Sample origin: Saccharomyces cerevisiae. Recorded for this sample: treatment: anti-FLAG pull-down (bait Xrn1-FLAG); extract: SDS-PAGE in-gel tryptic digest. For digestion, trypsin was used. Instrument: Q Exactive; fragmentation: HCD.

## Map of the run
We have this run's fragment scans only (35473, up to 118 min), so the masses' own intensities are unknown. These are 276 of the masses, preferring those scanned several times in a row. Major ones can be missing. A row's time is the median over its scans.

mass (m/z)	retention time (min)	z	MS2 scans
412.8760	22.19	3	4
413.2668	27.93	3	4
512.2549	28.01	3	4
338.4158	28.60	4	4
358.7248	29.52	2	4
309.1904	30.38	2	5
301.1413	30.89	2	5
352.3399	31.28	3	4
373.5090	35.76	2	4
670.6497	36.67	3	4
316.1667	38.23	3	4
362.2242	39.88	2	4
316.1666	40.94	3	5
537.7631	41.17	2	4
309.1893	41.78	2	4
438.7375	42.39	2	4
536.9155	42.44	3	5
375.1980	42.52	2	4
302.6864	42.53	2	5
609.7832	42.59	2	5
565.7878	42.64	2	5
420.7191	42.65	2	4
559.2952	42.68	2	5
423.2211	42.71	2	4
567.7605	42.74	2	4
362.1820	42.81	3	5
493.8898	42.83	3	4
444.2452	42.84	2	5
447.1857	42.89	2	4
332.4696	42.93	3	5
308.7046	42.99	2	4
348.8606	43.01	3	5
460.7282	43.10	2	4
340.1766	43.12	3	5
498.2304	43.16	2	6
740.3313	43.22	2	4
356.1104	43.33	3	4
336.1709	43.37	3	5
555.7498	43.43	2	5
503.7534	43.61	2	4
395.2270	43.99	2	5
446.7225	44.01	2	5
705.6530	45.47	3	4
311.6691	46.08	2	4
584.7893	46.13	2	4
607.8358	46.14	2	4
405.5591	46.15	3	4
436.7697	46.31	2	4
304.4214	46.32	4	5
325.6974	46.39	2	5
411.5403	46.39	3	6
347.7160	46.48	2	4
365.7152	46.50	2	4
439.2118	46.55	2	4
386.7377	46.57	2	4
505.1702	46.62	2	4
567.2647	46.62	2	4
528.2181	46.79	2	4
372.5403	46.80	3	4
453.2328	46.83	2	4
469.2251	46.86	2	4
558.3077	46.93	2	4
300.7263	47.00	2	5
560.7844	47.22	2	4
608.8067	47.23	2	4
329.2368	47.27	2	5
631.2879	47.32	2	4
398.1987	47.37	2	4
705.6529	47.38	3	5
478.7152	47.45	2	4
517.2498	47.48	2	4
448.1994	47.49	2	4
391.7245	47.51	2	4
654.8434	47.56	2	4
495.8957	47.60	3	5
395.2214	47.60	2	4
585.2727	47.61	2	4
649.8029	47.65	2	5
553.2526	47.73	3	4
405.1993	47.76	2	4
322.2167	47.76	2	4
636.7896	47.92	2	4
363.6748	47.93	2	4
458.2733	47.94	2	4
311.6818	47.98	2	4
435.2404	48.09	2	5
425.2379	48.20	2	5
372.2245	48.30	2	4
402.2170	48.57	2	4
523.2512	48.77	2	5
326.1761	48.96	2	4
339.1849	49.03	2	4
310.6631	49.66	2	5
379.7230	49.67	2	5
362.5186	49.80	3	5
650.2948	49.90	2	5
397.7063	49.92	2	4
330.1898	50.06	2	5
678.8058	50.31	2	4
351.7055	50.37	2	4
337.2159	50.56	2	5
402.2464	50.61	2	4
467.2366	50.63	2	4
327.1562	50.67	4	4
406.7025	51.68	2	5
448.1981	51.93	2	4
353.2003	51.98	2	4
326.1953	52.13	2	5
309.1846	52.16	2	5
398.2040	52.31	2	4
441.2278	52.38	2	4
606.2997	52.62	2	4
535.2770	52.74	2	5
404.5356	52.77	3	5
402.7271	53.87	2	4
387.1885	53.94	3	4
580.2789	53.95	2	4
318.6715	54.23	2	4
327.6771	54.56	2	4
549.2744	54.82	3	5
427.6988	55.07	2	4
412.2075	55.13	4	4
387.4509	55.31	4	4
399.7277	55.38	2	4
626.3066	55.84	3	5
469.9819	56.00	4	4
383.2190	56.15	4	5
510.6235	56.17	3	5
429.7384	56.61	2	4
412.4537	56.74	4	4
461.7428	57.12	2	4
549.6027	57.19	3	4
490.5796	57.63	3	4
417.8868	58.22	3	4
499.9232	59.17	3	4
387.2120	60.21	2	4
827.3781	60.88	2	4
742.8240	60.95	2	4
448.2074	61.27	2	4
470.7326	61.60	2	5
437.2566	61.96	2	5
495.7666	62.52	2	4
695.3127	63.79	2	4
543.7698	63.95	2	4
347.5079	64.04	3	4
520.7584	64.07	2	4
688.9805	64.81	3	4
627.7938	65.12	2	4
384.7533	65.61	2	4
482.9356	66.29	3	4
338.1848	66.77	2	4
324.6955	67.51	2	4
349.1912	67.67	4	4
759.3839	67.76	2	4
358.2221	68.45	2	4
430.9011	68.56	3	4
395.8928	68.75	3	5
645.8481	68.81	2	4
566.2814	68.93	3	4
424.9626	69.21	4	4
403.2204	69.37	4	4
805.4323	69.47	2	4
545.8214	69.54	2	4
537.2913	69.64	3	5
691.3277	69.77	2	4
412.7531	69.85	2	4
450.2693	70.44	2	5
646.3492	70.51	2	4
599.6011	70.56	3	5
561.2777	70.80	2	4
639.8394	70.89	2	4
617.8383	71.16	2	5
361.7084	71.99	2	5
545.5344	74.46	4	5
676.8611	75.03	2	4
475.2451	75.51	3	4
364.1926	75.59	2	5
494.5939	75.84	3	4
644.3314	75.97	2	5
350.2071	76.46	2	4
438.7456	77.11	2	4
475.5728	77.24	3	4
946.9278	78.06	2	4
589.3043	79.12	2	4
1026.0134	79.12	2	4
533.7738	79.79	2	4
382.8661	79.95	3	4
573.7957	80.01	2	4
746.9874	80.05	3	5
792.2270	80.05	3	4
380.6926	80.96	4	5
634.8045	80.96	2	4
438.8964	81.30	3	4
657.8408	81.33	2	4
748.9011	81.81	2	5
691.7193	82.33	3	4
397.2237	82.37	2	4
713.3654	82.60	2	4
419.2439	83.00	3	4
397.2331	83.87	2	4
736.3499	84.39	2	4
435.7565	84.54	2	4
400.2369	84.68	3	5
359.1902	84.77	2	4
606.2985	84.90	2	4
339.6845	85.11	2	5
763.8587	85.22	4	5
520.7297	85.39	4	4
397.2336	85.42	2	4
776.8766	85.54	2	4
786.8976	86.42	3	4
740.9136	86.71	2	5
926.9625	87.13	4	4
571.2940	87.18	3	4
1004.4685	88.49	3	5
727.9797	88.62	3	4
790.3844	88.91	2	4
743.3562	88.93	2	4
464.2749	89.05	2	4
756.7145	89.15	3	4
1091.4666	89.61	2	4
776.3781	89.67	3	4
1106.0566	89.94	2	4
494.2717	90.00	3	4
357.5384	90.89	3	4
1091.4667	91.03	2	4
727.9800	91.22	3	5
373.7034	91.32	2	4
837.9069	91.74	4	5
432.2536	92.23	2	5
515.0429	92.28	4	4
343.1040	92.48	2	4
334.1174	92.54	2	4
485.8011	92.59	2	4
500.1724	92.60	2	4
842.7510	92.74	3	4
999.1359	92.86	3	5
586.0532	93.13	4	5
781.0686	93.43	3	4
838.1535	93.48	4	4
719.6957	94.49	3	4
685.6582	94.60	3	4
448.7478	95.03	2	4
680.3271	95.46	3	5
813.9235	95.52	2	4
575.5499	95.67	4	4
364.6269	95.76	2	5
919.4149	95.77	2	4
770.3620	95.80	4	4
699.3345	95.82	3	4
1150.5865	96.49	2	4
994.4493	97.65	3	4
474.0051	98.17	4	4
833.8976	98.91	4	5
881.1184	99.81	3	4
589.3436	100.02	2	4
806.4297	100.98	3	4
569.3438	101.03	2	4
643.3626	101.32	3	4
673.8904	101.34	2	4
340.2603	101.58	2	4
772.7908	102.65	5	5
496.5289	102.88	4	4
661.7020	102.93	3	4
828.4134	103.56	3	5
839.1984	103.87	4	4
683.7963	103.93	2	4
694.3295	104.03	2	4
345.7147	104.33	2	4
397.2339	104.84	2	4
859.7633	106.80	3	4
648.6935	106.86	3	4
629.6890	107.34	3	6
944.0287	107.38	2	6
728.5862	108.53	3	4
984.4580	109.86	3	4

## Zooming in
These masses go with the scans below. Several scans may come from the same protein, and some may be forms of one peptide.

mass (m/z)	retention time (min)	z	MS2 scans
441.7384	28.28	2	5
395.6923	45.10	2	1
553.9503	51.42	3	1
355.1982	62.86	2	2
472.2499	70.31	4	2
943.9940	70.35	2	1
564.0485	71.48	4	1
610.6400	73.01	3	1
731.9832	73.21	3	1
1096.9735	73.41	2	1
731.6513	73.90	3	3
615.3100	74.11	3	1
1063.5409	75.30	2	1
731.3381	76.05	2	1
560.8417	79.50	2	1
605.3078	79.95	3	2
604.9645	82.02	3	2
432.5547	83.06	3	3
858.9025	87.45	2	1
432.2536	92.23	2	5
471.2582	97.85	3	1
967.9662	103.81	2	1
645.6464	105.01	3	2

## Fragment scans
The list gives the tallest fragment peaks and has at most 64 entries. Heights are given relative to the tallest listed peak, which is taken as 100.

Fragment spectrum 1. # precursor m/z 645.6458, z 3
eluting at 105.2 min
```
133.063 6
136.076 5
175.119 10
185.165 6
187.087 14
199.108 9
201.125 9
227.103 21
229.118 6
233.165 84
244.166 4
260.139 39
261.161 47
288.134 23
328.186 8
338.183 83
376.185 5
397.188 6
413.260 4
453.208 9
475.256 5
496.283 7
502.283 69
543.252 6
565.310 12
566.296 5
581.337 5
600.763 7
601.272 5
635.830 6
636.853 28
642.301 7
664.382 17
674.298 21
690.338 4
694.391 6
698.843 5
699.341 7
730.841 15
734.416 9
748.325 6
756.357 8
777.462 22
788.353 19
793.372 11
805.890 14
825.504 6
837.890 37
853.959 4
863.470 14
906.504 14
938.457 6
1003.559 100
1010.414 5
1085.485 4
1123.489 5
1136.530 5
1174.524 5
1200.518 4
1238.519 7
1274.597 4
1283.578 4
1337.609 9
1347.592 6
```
Peak labels:
* 136.076 = Y immonium
* 175.119 = y1
* 233.165 = a2
* 261.161 = b2
* 328.186 = internal LVD
* 338.183 = y2
* 376.185 = internal DIF
* 453.208 = y3
* 475.256 = b4
* 543.252 = y8²⁺
* 566.296 = y4
* 600.763 = y9²⁺
* 642.301 = y10-CH4SO²⁺
* 674.298 = y10²⁺
* 694.391 = y5
* 698.843 = y11-CH4SO²⁺
* 699.341 = y11-CH4SO²⁺ 13C
* 730.841 = y11²⁺
* 756.357 = y12-CH4SO²⁺
* 788.353 = y12²⁺
* 805.890 = y13-CH4SO²⁺
* 837.890 = y13²⁺
* 938.457 = y7
* 1085.485 = y8
* 1136.530 = y9-CH4SO
* 1200.518 = y9
* 1347.592 = y10
Likeliest peptide: FLVDIFDM(ox)DEKIDYR
Confidence in the match: firm, 99%
Lower-ranked matches: none

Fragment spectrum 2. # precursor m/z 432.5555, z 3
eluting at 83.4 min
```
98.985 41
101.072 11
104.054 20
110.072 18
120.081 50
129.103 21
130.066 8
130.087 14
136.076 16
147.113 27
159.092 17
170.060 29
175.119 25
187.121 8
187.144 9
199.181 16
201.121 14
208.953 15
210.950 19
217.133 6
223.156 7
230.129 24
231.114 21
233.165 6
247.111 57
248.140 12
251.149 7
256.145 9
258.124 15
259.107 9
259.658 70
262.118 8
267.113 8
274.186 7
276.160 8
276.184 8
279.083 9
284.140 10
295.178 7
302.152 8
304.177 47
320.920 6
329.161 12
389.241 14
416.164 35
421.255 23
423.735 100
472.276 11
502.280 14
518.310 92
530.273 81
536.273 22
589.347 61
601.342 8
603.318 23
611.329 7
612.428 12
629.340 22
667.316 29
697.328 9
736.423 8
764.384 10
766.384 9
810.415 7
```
Peak labels:
* 104.054 = M immonium
* 120.081 = F immonium
* 129.103 = y1-H2O
* 130.066 = y2-NH3²⁺
* 130.087 = y1-NH3
* 147.113 = y1
* 201.121 = b3²⁺
* 276.160 = y2
* 276.184 = a2
* 304.177 = b2
* 389.241 = y3
* 472.276 = y4-CH4SO
* 502.280 = a4
* 530.273 = b4
* 536.273 = y4
* 601.342 = a5
* 603.318 = y5-CH4SO
* 611.329 = b5-H2O
* 629.340 = b5
* 667.316 = y5
* 766.384 = y6
Likeliest peptide: RFPEVMM(ox)LEK
Confidence in the match: good, 95%
Lower-ranked matches: none

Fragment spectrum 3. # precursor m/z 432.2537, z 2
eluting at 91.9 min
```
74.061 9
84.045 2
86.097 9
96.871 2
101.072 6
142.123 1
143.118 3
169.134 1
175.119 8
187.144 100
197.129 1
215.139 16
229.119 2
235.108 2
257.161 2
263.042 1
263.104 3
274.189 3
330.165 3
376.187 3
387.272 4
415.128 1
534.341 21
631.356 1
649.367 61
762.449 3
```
Peak labels:
* 74.061 = a1
* 86.097 = L/I immonium
* 175.119 = y1
* 187.144 = a2
* 197.129 = b2-H2O
* 215.139 = b2
* 229.119 = internal LD
* 235.108 = internal DF-CO
* 257.161 = y2-NH3
* 263.104 = internal DF
* 274.189 = y2
* 330.165 = b3
* 376.187 = internal LDF
* 387.272 = y3
* 534.341 = y4
* 631.356 = y5-H2O
* 649.367 = y5
* 762.449 = y6
Likeliest peptide: TLDFLVR
Confidence in the match: firm, 99%
Lower-ranked matches: none

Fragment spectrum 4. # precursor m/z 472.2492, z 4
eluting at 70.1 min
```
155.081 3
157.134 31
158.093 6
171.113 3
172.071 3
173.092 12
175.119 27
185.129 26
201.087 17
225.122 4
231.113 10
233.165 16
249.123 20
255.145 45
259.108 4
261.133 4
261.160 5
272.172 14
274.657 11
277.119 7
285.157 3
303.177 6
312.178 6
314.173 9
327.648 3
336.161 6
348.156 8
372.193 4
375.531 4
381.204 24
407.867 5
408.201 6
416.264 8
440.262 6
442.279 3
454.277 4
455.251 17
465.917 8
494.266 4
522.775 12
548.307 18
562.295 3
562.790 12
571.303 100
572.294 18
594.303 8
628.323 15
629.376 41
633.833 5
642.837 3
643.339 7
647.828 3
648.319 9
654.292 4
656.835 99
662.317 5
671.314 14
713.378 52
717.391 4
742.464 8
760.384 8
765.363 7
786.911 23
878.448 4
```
Peak labels:
* 155.081 = internal PG
* 157.134 = a2
* 158.093 = y1-NH3
* 171.113 = internal LG
* 172.071 = internal GN
* 173.092 = internal AE-CO
* 175.119 = y1
* 185.129 = b2
* 201.087 = internal AE
* 225.122 = y3²⁺
* 233.165 = internal FL-CO
* 249.123 = internal EF-CO
* 259.108 = internal EF-H2O
* 261.160 = internal FL
* 274.657 = y4²⁺
* 277.119 = internal EF
* 285.157 = internal LGN
* 312.178 = y2
* 314.173 = b3
* 348.156 = internal AEF
* 381.204 = y10³⁺
* 494.266 = y8²⁺
* 522.775 = y9²⁺
* 548.307 = y4
* 562.295 = y10-H2O²⁺
* 562.790 = y10-NH3²⁺
* 571.303 = y10²⁺
* 594.303 = internal PGARPD
* 628.323 = y11²⁺
* 647.828 = y12-H2O²⁺
* 648.319 = y12-NH3²⁺
* 656.835 = y12²⁺
* 713.378 = y13²⁺
* 760.384 = y6
* 786.911 = y14²⁺
Likeliest peptide: IAEFLGNPGARPDVHHR
Confidence in the match: firm, 99%
Lower-ranked matches: none

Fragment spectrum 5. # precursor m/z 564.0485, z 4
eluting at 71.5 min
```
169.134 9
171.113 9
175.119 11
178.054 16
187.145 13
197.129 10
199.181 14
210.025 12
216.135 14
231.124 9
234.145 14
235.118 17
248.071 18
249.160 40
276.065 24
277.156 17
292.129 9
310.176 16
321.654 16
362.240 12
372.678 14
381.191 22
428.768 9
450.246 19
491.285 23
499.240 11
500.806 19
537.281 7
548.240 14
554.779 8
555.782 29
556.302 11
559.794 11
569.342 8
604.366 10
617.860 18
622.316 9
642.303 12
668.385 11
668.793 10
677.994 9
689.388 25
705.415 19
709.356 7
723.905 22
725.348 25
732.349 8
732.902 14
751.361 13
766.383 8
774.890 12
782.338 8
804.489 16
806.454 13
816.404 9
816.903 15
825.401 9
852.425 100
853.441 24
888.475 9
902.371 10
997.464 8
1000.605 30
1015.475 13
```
Peak labels:
* 321.654 = b5²⁺
* 362.240 = y3
* 491.285 = y4
* 500.806 = y9²⁺
* 559.794 = precursor-NH3⁴⁺
* 569.342 = y10²⁺
* 604.366 = y5
* 617.860 = y11²⁺
* 642.303 = b5
* 668.385 = y12²⁺
* 705.415 = y6
* 723.905 = y13-H2O²⁺
* 725.348 = b12²⁺
* 732.902 = y13²⁺
* 766.383 = b13-NH3²⁺
* 774.890 = b13²⁺
* 804.489 = y7
* 806.454 = y14²⁺
* 816.404 = b14-H2O²⁺
* 816.903 = b14-NH3²⁺
* 825.401 = b14²⁺
* 1000.605 = y9
Likeliest peptide: KHFNDFETPHPVVTIESKK
Confidence in the match: firm, 98%
Lower-ranked matches: none

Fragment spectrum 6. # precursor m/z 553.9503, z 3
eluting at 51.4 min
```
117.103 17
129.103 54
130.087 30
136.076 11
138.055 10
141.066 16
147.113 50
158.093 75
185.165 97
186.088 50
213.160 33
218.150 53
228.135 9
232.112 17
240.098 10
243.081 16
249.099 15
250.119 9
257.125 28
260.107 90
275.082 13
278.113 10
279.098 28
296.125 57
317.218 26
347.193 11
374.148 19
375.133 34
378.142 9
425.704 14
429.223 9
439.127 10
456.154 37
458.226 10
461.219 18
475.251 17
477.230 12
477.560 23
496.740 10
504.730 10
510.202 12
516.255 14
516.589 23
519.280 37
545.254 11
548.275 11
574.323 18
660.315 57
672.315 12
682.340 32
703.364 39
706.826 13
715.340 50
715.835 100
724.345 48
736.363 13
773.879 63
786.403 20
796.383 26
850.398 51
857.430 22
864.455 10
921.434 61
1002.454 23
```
Peak labels:
* 129.103 = y1-H2O
* 130.087 = y1-NH3
* 136.076 = Y immonium
* 147.113 = y1
* 185.165 = a2
* 213.160 = b2
* 218.150 = y2
* 228.135 = internal VQ
* 250.119 = internal NY-CO
* 278.113 = internal NY
* 317.218 = y3
* 516.255 = y13³⁺
* 516.589 = y13³⁺ 13C
* 519.280 = y5
* 548.275 = precursor-NH3³⁺
* 660.315 = y11²⁺
* 672.315 = b11²⁺
* 682.340 = y6
* 715.340 = y12-H2O²⁺
* 715.835 = y12-NH3²⁺
* 724.345 = y12²⁺
* 736.363 = b6
* 773.879 = y13²⁺
* 796.383 = y7
* 864.455 = b7
Likeliest peptide: IVQHEEKNYSDVAK
Confidence in the match: firm, 99%
Lower-ranked matches: none
Likely interfering peptide: NAAM(ox)EVQEAK, charge 2, m/z 553.76; its peaks: b2 186.088, b3 257.125, y3 347.193, y4 475.251, y5 574.323, y6 703.364, y7 850.398, y8 921.434

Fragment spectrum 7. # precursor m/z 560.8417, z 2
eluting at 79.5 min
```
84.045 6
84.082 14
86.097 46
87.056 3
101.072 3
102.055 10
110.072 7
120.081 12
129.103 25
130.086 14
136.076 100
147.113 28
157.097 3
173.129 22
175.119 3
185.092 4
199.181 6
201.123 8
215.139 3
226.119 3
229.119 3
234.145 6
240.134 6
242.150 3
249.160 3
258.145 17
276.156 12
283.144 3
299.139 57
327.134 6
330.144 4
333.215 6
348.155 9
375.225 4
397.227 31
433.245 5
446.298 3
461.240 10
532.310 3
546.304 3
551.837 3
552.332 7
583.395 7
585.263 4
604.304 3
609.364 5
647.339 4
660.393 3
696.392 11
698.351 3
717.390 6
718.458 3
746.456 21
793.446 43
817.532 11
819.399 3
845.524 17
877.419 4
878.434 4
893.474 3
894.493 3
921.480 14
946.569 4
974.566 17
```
Peak labels:
* 84.045 = E-H2O immonium
* 84.082 = K-NH3 immonium
* 86.097 = L/I immonium
* 102.055 = E immonium
* 129.103 = y1-H2O
* 130.086 = y1-NH3
* 136.076 = Y immonium
* 147.113 = y1
* 173.129 = internal LS-CO
* 201.123 = internal LS
* 229.119 = internal VE
* 258.145 = y2-H2O
* 276.156 = y2
* 375.225 = y3
* 551.837 = precursor-H2O²⁺
* 552.332 = precursor-NH3²⁺
* 583.395 = b5
* 718.458 = a6
* 746.456 = b6
* 817.532 = a7
* 845.524 = b7
* 946.569 = y8-H2O
* 974.566 = b8
Likeliest peptide: RILLSYVEK
Confidence in the match: good, 95%
Lower-ranked matches: none

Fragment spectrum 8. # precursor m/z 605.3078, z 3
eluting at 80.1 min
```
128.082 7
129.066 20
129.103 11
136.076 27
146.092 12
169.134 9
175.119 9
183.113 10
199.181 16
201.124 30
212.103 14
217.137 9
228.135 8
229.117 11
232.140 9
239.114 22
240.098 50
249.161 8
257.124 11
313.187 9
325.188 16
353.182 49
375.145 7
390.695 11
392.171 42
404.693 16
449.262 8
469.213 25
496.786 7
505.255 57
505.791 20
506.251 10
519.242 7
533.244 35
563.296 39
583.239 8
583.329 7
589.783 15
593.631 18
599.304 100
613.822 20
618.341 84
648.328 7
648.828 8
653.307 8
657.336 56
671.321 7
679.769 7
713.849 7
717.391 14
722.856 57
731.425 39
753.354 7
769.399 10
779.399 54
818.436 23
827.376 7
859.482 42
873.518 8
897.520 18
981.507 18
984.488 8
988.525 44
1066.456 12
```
Peak labels:
* 175.119 = y1
* 232.140 = y2
* 239.114 = b2-H2O
* 240.098 = b2-NH3
* 257.124 = b2
* 353.182 = b3-NH3
* 375.145 = y3-NH3
* 392.171 = y3
* 404.693 = b7-H2O²⁺
* 469.213 = b8-H2O²⁺
* 505.255 = y4
* 533.244 = b9-H2O²⁺
* 563.296 = y9²⁺
* 589.783 = b10-H2O²⁺
* 599.304 = precursor-H2O³⁺
* 613.822 = y10²⁺
* 618.341 = y5
* 648.328 = y11-H2O²⁺
* 648.828 = y11-NH3²⁺
* 657.336 = y11²⁺
* 671.321 = b6-H2O
* 713.849 = y12-H2O²⁺
* 722.856 = y12²⁺
* 731.425 = y6
* 779.399 = y13²⁺
* 859.482 = y7
* 988.525 = y8
* 1066.456 = b9-NH3
Likeliest peptide: QQLMSTHEQILIC(cam)GR
Confidence in the match: firm, 99%
Lower-ranked matches: none

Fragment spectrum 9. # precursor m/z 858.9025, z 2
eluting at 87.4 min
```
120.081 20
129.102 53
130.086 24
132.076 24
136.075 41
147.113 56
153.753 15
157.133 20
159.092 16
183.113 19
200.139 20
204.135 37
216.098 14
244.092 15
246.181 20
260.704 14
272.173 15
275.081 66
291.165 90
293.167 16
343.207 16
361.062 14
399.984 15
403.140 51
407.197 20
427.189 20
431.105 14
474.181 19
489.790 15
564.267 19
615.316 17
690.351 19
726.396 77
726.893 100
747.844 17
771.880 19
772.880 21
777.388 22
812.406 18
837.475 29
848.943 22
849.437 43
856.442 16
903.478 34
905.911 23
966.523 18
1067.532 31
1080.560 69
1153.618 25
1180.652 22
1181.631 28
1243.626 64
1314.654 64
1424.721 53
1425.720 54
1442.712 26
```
Peak labels:
* 129.102 = y1-H2O
* 130.086 = y1-NH3
* 136.075 = Y immonium
* 147.113 = y1
* 246.181 = y2
* 275.081 = b2
* 403.140 = b3
* 474.181 = b4
* 837.475 = y7
* 966.523 = y8
* 1080.560 = y9
* 1243.626 = y10
* 1314.654 = y11
* 1424.721 = y12-H2O
* 1425.720 = y12-H2O 13C
* 1442.712 = y12
Likeliest peptide: NC(cam)QAYNEYDSLIVK
Confidence in the match: firm, 99%
Lower-ranked matches: none

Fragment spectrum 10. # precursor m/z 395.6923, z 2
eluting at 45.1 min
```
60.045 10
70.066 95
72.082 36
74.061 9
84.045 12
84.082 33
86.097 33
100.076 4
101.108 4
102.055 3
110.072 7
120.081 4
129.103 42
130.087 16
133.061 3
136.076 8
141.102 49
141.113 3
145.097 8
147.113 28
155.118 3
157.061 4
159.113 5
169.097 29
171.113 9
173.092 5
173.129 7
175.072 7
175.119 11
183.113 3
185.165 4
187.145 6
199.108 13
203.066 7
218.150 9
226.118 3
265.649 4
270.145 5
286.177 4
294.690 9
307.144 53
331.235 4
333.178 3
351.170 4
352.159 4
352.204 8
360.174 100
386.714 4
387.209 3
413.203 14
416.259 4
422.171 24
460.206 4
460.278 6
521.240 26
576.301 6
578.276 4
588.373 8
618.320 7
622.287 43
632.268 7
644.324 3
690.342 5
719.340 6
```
Peak labels:
* 70.066 = P immonium
* 72.082 = V immonium
* 74.061 = T immonium
* 84.082 = K-NH3 immonium
* 101.108 = K immonium
* 129.103 = y1-H2O
* 130.087 = y1-NH3
* 141.102 = a2
* 147.113 = y1
* 169.097 = b2
* 171.113 = internal PT-CO
* 199.108 = internal PT
* 270.145 = b3
* 307.144 = y2
* 351.170 = y6-H2O²⁺
* 360.174 = y6²⁺
* 413.203 = internal PTVD
* 422.171 = y3
* 521.240 = y4
* 622.287 = y5
* 719.340 = y6
Likeliest peptide: APTVDC(cam)K
Confidence in the match: firm, 99%
Lower-ranked matches: none

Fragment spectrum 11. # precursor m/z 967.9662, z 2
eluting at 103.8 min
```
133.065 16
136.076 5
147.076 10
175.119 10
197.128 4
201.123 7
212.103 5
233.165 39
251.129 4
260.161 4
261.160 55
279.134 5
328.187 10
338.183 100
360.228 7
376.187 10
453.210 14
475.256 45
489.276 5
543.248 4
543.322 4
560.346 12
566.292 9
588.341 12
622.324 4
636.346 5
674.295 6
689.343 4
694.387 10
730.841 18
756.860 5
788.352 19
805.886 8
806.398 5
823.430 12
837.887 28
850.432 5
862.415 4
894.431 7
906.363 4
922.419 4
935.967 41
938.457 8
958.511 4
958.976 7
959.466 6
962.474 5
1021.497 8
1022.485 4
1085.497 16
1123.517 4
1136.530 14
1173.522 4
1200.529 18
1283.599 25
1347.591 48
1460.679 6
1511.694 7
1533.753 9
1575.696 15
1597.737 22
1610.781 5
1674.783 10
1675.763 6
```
The same neutral mass as scan 1, in a different charge state. Shared peaks include that scan's y8, y8²⁺, y9, y10, y10²⁺, y11²⁺, y12²⁺ and y13²⁺.
Peak labels:
* 136.076 = Y immonium
* 175.119 = y1
* 233.165 = a2
* 261.160 = b2
* 328.187 = internal LVD
* 338.183 = y2
* 360.228 = b3
* 376.187 = internal DIF
* 453.210 = y3
* 475.256 = b4
* 543.248 = y8²⁺
* 560.346 = a5
* 566.292 = y4
* 588.341 = b5
* 674.295 = y10²⁺
* 694.387 = y5
* 730.841 = y11²⁺
* 788.352 = y12²⁺
* 805.886 = y13-CH4SO²⁺
* 806.398 = y6-NH3
* 823.430 = y6
* 837.887 = y13²⁺
* 850.432 = b7
* 894.431 = y14²⁺
* 935.967 = precursor-CH4SO²⁺
* 938.457 = y7
* 1021.497 = y8-CH4SO
* 1085.497 = y8
* 1136.530 = y9-CH4SO
* 1200.529 = y9
* 1283.599 = y10-CH4SO
* 1347.591 = y10
* 1460.679 = y11
* 1511.694 = y12-CH4SO
* 1533.753 = b13-CH4SO
* 1575.696 = y12
* 1597.737 = b13
* 1610.781 = y13-CH4SO
* 1674.783 = y13
Likeliest peptide: FLVDIFDM(ox)DEKIDYR
Confidence in the match: firm, 99%
Lower-ranked matches: none

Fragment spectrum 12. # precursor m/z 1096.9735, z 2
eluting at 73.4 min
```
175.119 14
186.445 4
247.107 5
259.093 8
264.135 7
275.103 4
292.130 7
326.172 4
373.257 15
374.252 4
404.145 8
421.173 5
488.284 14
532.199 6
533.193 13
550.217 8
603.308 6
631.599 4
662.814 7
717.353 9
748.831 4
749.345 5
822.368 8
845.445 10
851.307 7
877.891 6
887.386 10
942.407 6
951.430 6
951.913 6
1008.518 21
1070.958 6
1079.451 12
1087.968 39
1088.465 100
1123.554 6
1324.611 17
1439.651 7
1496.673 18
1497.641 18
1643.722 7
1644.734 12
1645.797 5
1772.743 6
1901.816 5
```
Peak labels:
* 175.119 = y1
* 259.093 = internal EE
* 264.135 = a2
* 275.103 = b2-NH3
* 292.130 = b2
* 373.257 = y3
* 404.145 = b3-NH3
* 421.173 = b3
* 488.284 = y4
* 532.199 = b4-H2O
* 533.193 = b4-NH3
* 550.217 = b4
* 603.308 = y5
* 662.814 = y11²⁺
* 717.353 = y6
* 748.831 = y13²⁺
* 822.368 = y14²⁺
* 845.445 = y7
* 851.307 = b7-H2O
* 877.891 = y15-H2O²⁺
* 942.407 = y16-H2O²⁺
* 951.430 = y16²⁺
* 1008.518 = y8
* 1087.968 = precursor-H2O²⁺
* 1088.465 = precursor-NH3²⁺
* 1123.554 = y9
* 1324.611 = y11
* 1439.651 = y12
* 1496.673 = y13
* 1643.722 = y14
* 1644.734 = y14 13C
* 1772.743 = y15
* 1901.816 = y16
Likeliest peptide: QYEEFGDSNDYKNDDVVR
Confidence in the match: firm, 99%
Lower-ranked matches: none

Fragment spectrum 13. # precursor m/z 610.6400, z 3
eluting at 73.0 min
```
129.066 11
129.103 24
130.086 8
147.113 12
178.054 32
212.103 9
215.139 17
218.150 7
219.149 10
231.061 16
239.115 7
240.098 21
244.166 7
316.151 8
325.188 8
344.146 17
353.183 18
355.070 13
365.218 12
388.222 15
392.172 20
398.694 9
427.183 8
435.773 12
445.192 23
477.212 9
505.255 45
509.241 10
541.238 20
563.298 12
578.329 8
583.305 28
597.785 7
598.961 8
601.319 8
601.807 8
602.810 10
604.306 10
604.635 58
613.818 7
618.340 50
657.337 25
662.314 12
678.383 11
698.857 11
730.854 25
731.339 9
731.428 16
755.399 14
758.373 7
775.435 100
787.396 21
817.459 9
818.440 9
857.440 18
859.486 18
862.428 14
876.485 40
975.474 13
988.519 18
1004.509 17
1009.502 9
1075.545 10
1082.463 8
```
Relative to scan 8, the neutral mass is about 16.00 Da heavier. The peaks in common include that scan's y4, y5, y6, y7, y8, y9²⁺, y10²⁺ and y11²⁺. Shifted by that mass, divided by the ion's charge: scan 8's y12²⁺ to 730.854, y13²⁺ to 787.396.
Peak labels:
* 239.115 = b2-H2O
* 240.098 = b2-NH3
* 353.183 = b3-NH3
* 392.172 = y3
* 477.212 = b8-H2O²⁺
* 505.255 = y4
* 541.238 = b9-H2O²⁺
* 563.298 = y9²⁺
* 597.785 = b10-H2O²⁺
* 601.319 = y5-NH3
* 604.635 = precursor-H2O³⁺
* 613.818 = y10²⁺
* 618.340 = y5
* 657.337 = y11²⁺
* 698.857 = y12-CH4SO²⁺
* 730.854 = y12²⁺
* 731.428 = y6
* 755.399 = y13-CH4SO²⁺
* 787.396 = y13²⁺
* 859.486 = y7
* 988.519 = y8
* 1082.463 = b9-NH3
Likeliest peptide: QQLM(ox)STHEQILIC(cam)GR
Confidence in the match: firm, 99%
Lower-ranked matches: none
Likely interfering peptide: RLTEEEVFAK, charge 2, m/z 611.33; its peaks: y1 147.113, y2 218.150, y3 365.218, b6 758.373, b7 857.440, b8 1004.509, b9 1075.545

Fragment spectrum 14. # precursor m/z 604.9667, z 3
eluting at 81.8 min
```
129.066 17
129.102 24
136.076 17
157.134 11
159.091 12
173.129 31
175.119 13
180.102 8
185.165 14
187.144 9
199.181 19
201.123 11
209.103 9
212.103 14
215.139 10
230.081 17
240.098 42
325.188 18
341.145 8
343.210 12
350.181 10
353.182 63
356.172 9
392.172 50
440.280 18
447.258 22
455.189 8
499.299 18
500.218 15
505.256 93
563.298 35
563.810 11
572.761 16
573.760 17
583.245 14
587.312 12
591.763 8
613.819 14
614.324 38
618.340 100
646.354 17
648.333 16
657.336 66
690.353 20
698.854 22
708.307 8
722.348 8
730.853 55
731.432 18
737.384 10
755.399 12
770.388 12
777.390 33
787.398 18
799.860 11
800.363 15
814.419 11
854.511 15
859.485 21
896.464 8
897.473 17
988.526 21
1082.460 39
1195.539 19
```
Relative to scan 13, the neutral mass is about 17.02 Da lighter. The peaks in common include that scan's y5, y7, y8, y9²⁺, y10²⁺, y11²⁺, y12²⁺ and y13²⁺.
Peak labels:
* 175.119 = y1
* 212.103 = a2
* 240.098 = b2
* 325.188 = a3
* 353.182 = b3
* 392.172 = y3
* 455.189 = internal STHE
* 500.218 = b4
* 505.256 = y4
* 563.298 = y9²⁺
* 613.819 = y10²⁺
* 618.340 = y5
* 648.333 = y11-H2O²⁺
* 657.336 = y11²⁺
* 698.854 = y12-CH4SO²⁺
* 722.348 = y12-NH3²⁺
* 730.853 = y12²⁺
* 755.399 = y13-CH4SO²⁺
* 787.398 = y13²⁺
* 859.485 = y7
* 988.526 = y8
* 1082.460 = b9
* 1195.539 = b10
Likeliest peptide: (pyro)-QQLM(ox)STHEQILIC(cam)GR
Confidence in the match: good, 90%
Lower-ranked matches: none

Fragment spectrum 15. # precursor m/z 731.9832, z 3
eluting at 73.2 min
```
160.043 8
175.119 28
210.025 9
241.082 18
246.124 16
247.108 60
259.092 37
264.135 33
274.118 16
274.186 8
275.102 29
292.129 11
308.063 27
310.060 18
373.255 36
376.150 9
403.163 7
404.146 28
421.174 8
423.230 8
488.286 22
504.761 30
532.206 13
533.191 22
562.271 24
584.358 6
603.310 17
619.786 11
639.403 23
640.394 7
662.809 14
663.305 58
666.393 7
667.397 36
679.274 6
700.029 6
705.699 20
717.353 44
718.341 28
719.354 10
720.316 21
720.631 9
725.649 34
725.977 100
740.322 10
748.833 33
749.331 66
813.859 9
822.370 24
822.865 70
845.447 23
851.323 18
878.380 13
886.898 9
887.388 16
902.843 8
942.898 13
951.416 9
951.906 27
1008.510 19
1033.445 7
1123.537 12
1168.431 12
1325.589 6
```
Compared with scan 12, this peptide measures about 1.00 Da heavier. Shared peaks include scan 12's y1, y3, y4, y5, y6, y7, y8 and y9. Shifted by that mass, divided by the ion's charge: scan 12's y11 to 1325.589, y11²⁺ to 663.305, y13²⁺ to 749.331, y14²⁺ to 822.865, y16²⁺ to 951.906.
Peak labels:
* 175.119 = y1
* 241.082 = internal EE-H2O
* 259.092 = internal EE
* 264.135 = a2
* 274.118 = b2-H2O
* 274.186 = y2
* 275.102 = b2-NH3
* 292.129 = b2
* 373.255 = y3
* 403.163 = b3-H2O
* 404.146 = b3-NH3
* 421.174 = b3
* 423.230 = y7²⁺
* 488.286 = y4
* 504.761 = y8²⁺
* 532.206 = b4-H2O
* 533.191 = b4-NH3
* 562.271 = y9²⁺
* 603.310 = y5
* 619.786 = y10²⁺
* 663.305 = y11²⁺
* 679.274 = b5-H2O
* 717.353 = y6
* 725.977 = precursor-H2O³⁺
* 740.322 = y13-H2O²⁺
* 749.331 = y13²⁺
* 813.859 = y14-H2O²⁺
* 822.865 = y14²⁺
* 845.447 = y7
* 851.323 = b7-H2O
* 878.380 = y15-H2O²⁺
* 887.388 = y15²⁺
* 902.843 = b15-NH3²⁺
* 942.898 = y16-H2O²⁺
* 951.906 = y16²⁺
* 1008.510 = y8
* 1033.445 = y17²⁺
* 1123.537 = y9
* 1325.589 = y11
Likeliest peptide: QYEEFGDSN(deam)DYKNDDVVR
Confidence in the match: good, 90%
Lower-ranked matches: QYEEFGDSNDYKNDDVVR picked at isotope +1 [speculative, 5%]
The extra dalton could be deamidation or an isotope peak.

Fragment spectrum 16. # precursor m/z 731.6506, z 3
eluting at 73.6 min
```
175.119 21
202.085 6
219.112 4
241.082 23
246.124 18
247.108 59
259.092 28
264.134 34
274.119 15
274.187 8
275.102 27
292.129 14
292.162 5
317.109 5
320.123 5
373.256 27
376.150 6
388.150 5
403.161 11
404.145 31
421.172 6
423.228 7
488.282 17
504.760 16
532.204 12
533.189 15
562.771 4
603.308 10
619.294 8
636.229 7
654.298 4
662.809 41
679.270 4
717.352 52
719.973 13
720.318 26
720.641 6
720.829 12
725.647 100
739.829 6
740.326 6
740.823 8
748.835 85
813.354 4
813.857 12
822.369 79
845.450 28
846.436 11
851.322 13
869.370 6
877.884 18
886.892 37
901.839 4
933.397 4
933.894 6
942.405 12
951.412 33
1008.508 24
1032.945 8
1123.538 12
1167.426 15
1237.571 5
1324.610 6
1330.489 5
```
Same neutral mass as scan 12, at another charge and at about the same time. Recurring here: that scan's y7, y8, y9, y11, y11²⁺, y13²⁺, y14²⁺ and y16²⁺.
Peak labels:
* 175.119 = y1
* 241.082 = internal EE-H2O
* 259.092 = internal EE
* 264.134 = a2
* 274.119 = b2-H2O
* 274.187 = y2
* 275.102 = b2-NH3
* 292.129 = b2
* 317.109 = internal DSN
* 320.123 = internal FGD
* 373.256 = y3
* 403.161 = b3-H2O
* 404.145 = b3-NH3
* 421.172 = b3
* 423.228 = y7²⁺
* 488.282 = y4
* 504.760 = y8²⁺
* 532.204 = b4-H2O
* 533.189 = b4-NH3
* 603.308 = y5
* 619.294 = y10²⁺
* 654.298 = y11-NH3²⁺
* 662.809 = y11²⁺
* 679.270 = b5-H2O
* 717.352 = y6
* 720.318 = y12²⁺
* 725.647 = precursor-H2O³⁺
* 739.829 = y13-H2O²⁺
* 740.326 = y13-NH3²⁺
* 740.823 = y13-NH3²⁺ 13C
* 748.835 = y13²⁺
* 813.857 = y14-NH3²⁺
* 822.369 = y14²⁺
* 845.450 = y7
* 851.322 = b7-H2O
* 877.884 = y15-H2O²⁺
* 886.892 = y15²⁺
* 901.839 = b15-H2O²⁺
* 942.405 = y16-H2O²⁺
* 951.412 = y16²⁺
* 1008.508 = y8
* 1032.945 = y17²⁺
* 1123.538 = y9
* 1167.426 = b10-H2O
* 1237.571 = y10
* 1324.610 = y11
* 1330.489 = b11-H2O
Likeliest peptide: QYEEFGDSNDYKNDDVVR
Confidence in the match: firm, 99%
Lower-ranked matches: none

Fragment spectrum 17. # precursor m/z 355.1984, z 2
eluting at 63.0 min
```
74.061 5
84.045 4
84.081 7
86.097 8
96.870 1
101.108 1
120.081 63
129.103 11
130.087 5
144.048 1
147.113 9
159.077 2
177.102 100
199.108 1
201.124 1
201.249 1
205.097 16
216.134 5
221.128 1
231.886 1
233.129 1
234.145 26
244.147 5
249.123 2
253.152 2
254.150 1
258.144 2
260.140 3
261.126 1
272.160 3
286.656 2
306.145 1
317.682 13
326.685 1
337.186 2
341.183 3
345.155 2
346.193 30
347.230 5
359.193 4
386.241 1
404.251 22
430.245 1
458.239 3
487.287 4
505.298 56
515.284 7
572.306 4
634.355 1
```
Peak labels:
* 74.061 = T immonium
* 84.081 = K-NH3 immonium
* 86.097 = L/I immonium
* 101.108 = K immonium
* 120.081 = F immonium
* 129.103 = y1-H2O
* 130.087 = y1-NH3
* 147.113 = y1
* 159.077 = internal TG
* 177.102 = a2
* 201.124 = internal LS
* 205.097 = b2
* 216.134 = y2-H2O
* 221.128 = internal FT-CO
* 234.145 = y2
* 244.147 = y5-H2O²⁺
* 249.123 = internal FT
* 253.152 = y5²⁺
* 254.150 = internal TGL-H2O
* 258.144 = internal GLS
* 272.160 = internal TGL
* 306.145 = b3
* 317.682 = y6-H2O²⁺
* 326.685 = y6²⁺
* 345.155 = b4-H2O
* 346.193 = precursor-H2O²⁺
* 347.230 = y3
* 359.193 = internal TGLS
* 386.241 = y4-H2O
* 404.251 = y4
* 458.239 = b5-H2O
* 487.287 = y5-H2O
* 505.298 = y5
* 634.355 = y6-H2O
Likeliest peptide: GFTGLSK
Confidence in the match: firm, 99%
Lower-ranked matches: none

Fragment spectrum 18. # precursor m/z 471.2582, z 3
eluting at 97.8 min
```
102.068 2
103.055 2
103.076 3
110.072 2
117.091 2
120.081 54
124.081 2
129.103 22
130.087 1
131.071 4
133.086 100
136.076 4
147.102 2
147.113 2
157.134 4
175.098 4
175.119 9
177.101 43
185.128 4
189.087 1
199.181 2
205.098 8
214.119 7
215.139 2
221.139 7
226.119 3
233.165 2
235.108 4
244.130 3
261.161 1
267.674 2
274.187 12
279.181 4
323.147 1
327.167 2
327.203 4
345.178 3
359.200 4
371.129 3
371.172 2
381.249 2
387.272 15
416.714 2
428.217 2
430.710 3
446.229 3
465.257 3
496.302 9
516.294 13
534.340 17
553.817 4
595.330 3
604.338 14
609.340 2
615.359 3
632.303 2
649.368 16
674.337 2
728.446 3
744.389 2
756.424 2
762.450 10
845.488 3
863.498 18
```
Compared with scan 3, this peptide measures about 548.26 Da heavier. Recurring here: scan 3's y1, y2, y3, y4, y5 and y6.
Peak labels:
* 120.081 = F immonium
* 175.119 = y1
* 177.101 = a2
* 205.098 = b2
* 215.139 = internal TL
* 233.165 = internal FL-CO
* 244.130 = internal DK
* 261.161 = internal FL
* 267.674 = y4²⁺
* 274.187 = y2
* 327.167 = internal TDK-H2O
* 345.178 = internal TDK
* 387.272 = y3
* 430.710 = b8-H2O²⁺
* 465.257 = precursor-H2O³⁺
* 496.302 = y8²⁺
* 534.340 = y4
* 553.817 = y9²⁺
* 595.330 = y10-H2O²⁺
* 604.338 = y10²⁺
* 632.303 = b6-H2O
* 649.368 = y5
* 762.450 = y6
* 845.488 = y7-H2O
* 863.498 = y7
Likeliest peptide: GFTDKTLDFLVR
Confidence in the match: firm, 99%
Lower-ranked matches: none

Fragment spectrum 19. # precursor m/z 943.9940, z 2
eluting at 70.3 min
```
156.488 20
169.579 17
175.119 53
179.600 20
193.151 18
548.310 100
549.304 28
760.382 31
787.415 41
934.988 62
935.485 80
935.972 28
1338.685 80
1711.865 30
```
Peak labels:
* 175.119 = y1
* 548.310 = y4
* 760.382 = y6
* 934.988 = precursor-NH3²⁺
* 935.485 = precursor-NH3²⁺ 13C
* 1338.685 = b13
* 1711.865 = b16
Likeliest peptide: IAEFLGNPGARPDVHHR picked at isotope +1
Confidence in the match: tentative, 60%
Lower-ranked matches: none

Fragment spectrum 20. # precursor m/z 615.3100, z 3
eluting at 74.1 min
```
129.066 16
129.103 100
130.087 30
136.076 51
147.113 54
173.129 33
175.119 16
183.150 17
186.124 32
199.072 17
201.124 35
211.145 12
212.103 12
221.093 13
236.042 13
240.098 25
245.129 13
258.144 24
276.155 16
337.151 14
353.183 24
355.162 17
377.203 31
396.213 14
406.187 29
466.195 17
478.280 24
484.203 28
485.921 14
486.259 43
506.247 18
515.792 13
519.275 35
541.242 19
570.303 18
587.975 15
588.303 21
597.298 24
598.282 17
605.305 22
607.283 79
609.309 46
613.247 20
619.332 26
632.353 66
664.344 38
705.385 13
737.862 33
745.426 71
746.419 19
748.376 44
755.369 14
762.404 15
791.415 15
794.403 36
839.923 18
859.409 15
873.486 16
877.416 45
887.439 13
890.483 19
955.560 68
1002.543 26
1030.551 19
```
Against scan 13, the neutral mass is about 14.01 Da heavier. Moved by the same mass, divided by the ion's charge: scan 13's y3 to 406.187, y4 to 519.275, y5 to 632.353, y8 to 1002.543, y9²⁺ to 570.303.
Peak labels:
* 175.119 = y1
* 240.098 = b2-NH3
* 353.183 = b3-NH3
* 406.187 = y3
* 519.275 = y4
* 541.242 = b9-H2O²⁺
* 570.303 = y9²⁺
* 609.309 = precursor-H2O³⁺
* 632.353 = y5
* 664.344 = y11²⁺
* 737.862 = y12²⁺
* 762.404 = y13-CH4SO²⁺
* 794.403 = y13²⁺
* 1002.543 = y8
Likeliest peptide: QQLM(ox)STHEQILIC(pam)GR
Confidence in the match: fair, 75%
Lower-ranked matches: none

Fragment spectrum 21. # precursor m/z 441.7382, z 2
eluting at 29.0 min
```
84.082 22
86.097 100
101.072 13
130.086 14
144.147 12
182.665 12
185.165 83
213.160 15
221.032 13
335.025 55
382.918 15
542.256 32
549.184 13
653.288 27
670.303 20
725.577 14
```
Peak labels:
* 84.082 = K-NH3 immonium
* 86.097 = L/I immonium
* 101.072 = Q immonium
* 130.086 = y1-NH3
* 185.165 = a2
* 213.160 = b2
* 542.256 = y4
* 653.288 = y5-NH3
* 670.303 = y5
Likeliest peptide: IVQHEEK
Confidence in the match: good, 85%
Lower-ranked matches: none

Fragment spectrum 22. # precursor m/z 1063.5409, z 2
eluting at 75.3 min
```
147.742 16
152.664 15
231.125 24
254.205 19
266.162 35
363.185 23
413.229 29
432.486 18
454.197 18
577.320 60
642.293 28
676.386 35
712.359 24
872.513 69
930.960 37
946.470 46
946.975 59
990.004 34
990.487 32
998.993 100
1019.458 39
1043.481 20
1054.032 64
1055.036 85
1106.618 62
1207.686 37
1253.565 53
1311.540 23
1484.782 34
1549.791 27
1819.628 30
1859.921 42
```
Peak labels:
* 266.162 = b2
* 363.185 = y3
* 413.229 = b3
* 577.320 = y5
* 642.293 = b5
* 676.386 = y6
* 872.513 = y8
* 946.470 = b16²⁺
* 946.975 = b16²⁺ 13C
* 990.487 = y17-NH3²⁺
* 998.993 = y17²⁺
* 1019.458 = b8
* 1054.032 = precursor-H2O²⁺
* 1106.618 = y10
* 1253.565 = b10
* 1859.921 = y16
Likeliest peptide: KHFNDFETPHPVVTIESK picked at isotope +1
Confidence in the match: firm, 99%
Lower-ranked matches: none

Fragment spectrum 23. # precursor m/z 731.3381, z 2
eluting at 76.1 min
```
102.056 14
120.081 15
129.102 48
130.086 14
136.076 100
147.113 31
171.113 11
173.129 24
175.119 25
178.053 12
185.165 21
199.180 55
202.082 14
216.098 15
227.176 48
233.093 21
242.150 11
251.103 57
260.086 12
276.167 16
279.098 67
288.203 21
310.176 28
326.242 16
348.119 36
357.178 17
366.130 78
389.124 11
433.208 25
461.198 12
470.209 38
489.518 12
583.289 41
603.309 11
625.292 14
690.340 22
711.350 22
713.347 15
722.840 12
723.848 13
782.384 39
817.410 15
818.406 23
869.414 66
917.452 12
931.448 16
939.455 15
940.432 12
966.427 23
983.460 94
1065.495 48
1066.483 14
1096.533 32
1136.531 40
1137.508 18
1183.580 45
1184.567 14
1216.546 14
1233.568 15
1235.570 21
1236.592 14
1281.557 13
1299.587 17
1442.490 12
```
Peak labels:
* 129.102 = y1-H2O
* 130.086 = y1-NH3
* 136.076 = Y immonium
* 147.113 = y1
* 202.082 = internal NS
* 242.150 = internal QL
* 251.103 = a2
* 279.098 = b2
* 310.176 = y2
* 348.119 = b3-H2O
* 366.130 = b3
* 461.198 = b4-H2O
* 470.209 = y3
* 583.289 = y4
* 711.350 = y5
* 782.384 = y6
* 869.414 = y7
* 966.427 = y8-NH3
* 983.460 = y8
* 1096.533 = y9
* 1183.580 = y10
Likeliest peptide: YDSLNSAQLC(cam)YK
Confidence in the match: firm, 99%
Lower-ranked matches: none

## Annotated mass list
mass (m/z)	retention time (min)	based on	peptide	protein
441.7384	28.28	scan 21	IVQHEEK	FET4
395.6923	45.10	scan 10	APTVDC(cam)K	FET4
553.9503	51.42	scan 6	IVQHEEKNYSDVAK	FET4
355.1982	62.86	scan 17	GFTGLSK	FET4
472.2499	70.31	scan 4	IAEFLGNPGARPDVHHR	FET4
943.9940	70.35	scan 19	IAEFLGNPGARPDVHHR picked at isotope +1 (uncertain)	FET4, if the peptide is right
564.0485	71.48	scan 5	KHFNDFETPHPVVTIESKK	FET4
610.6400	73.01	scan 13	QQLM(ox)STHEQILIC(cam)GR	FET4
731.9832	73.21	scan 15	QYEEFGDSN(deam)DYKNDDVVR	FET4
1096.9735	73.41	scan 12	QYEEFGDSNDYKNDDVVR	FET4
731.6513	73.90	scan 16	QYEEFGDSNDYKNDDVVR	FET4
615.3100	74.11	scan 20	QQLM(ox)STHEQILIC(pam)GR (uncertain)	FET4, if the peptide is right
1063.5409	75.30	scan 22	KHFNDFETPHPVVTIESK picked at isotope +1	FET4
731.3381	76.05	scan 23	YDSLNSAQLC(cam)YK	SFB3
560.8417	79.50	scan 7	RILLSYVEK	FET4
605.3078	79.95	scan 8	QQLMSTHEQILIC(cam)GR	FET4
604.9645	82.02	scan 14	(pyro)-QQLM(ox)STHEQILIC(cam)GR	FET4
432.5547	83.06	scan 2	RFPEVMM(ox)LEK	FET4
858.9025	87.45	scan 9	NC(cam)QAYNEYDSLIVK	RSC4
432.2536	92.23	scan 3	TLDFLVR	FET4
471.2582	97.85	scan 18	GFTDKTLDFLVR	FET4
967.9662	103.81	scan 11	FLVDIFDM(ox)DEKIDYR	FET4
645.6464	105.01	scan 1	FLVDIFDM(ox)DEKIDYR	FET4

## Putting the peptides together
- Scans 1, 2, 3, 4, 5, 6, 7, 8, 10, 11, 12, 13, 14, 15, 16, 17, 18, 21 and 22: 14 peptides of Low-affinity Fe(2+) transport protein (FET4, P40988). These scans cover residues 4-45, 74-92, 145-159, 306-320, 323-341, 411-424 and 534-552 of its 552 residues. Scans 19 and 20 may belong here too.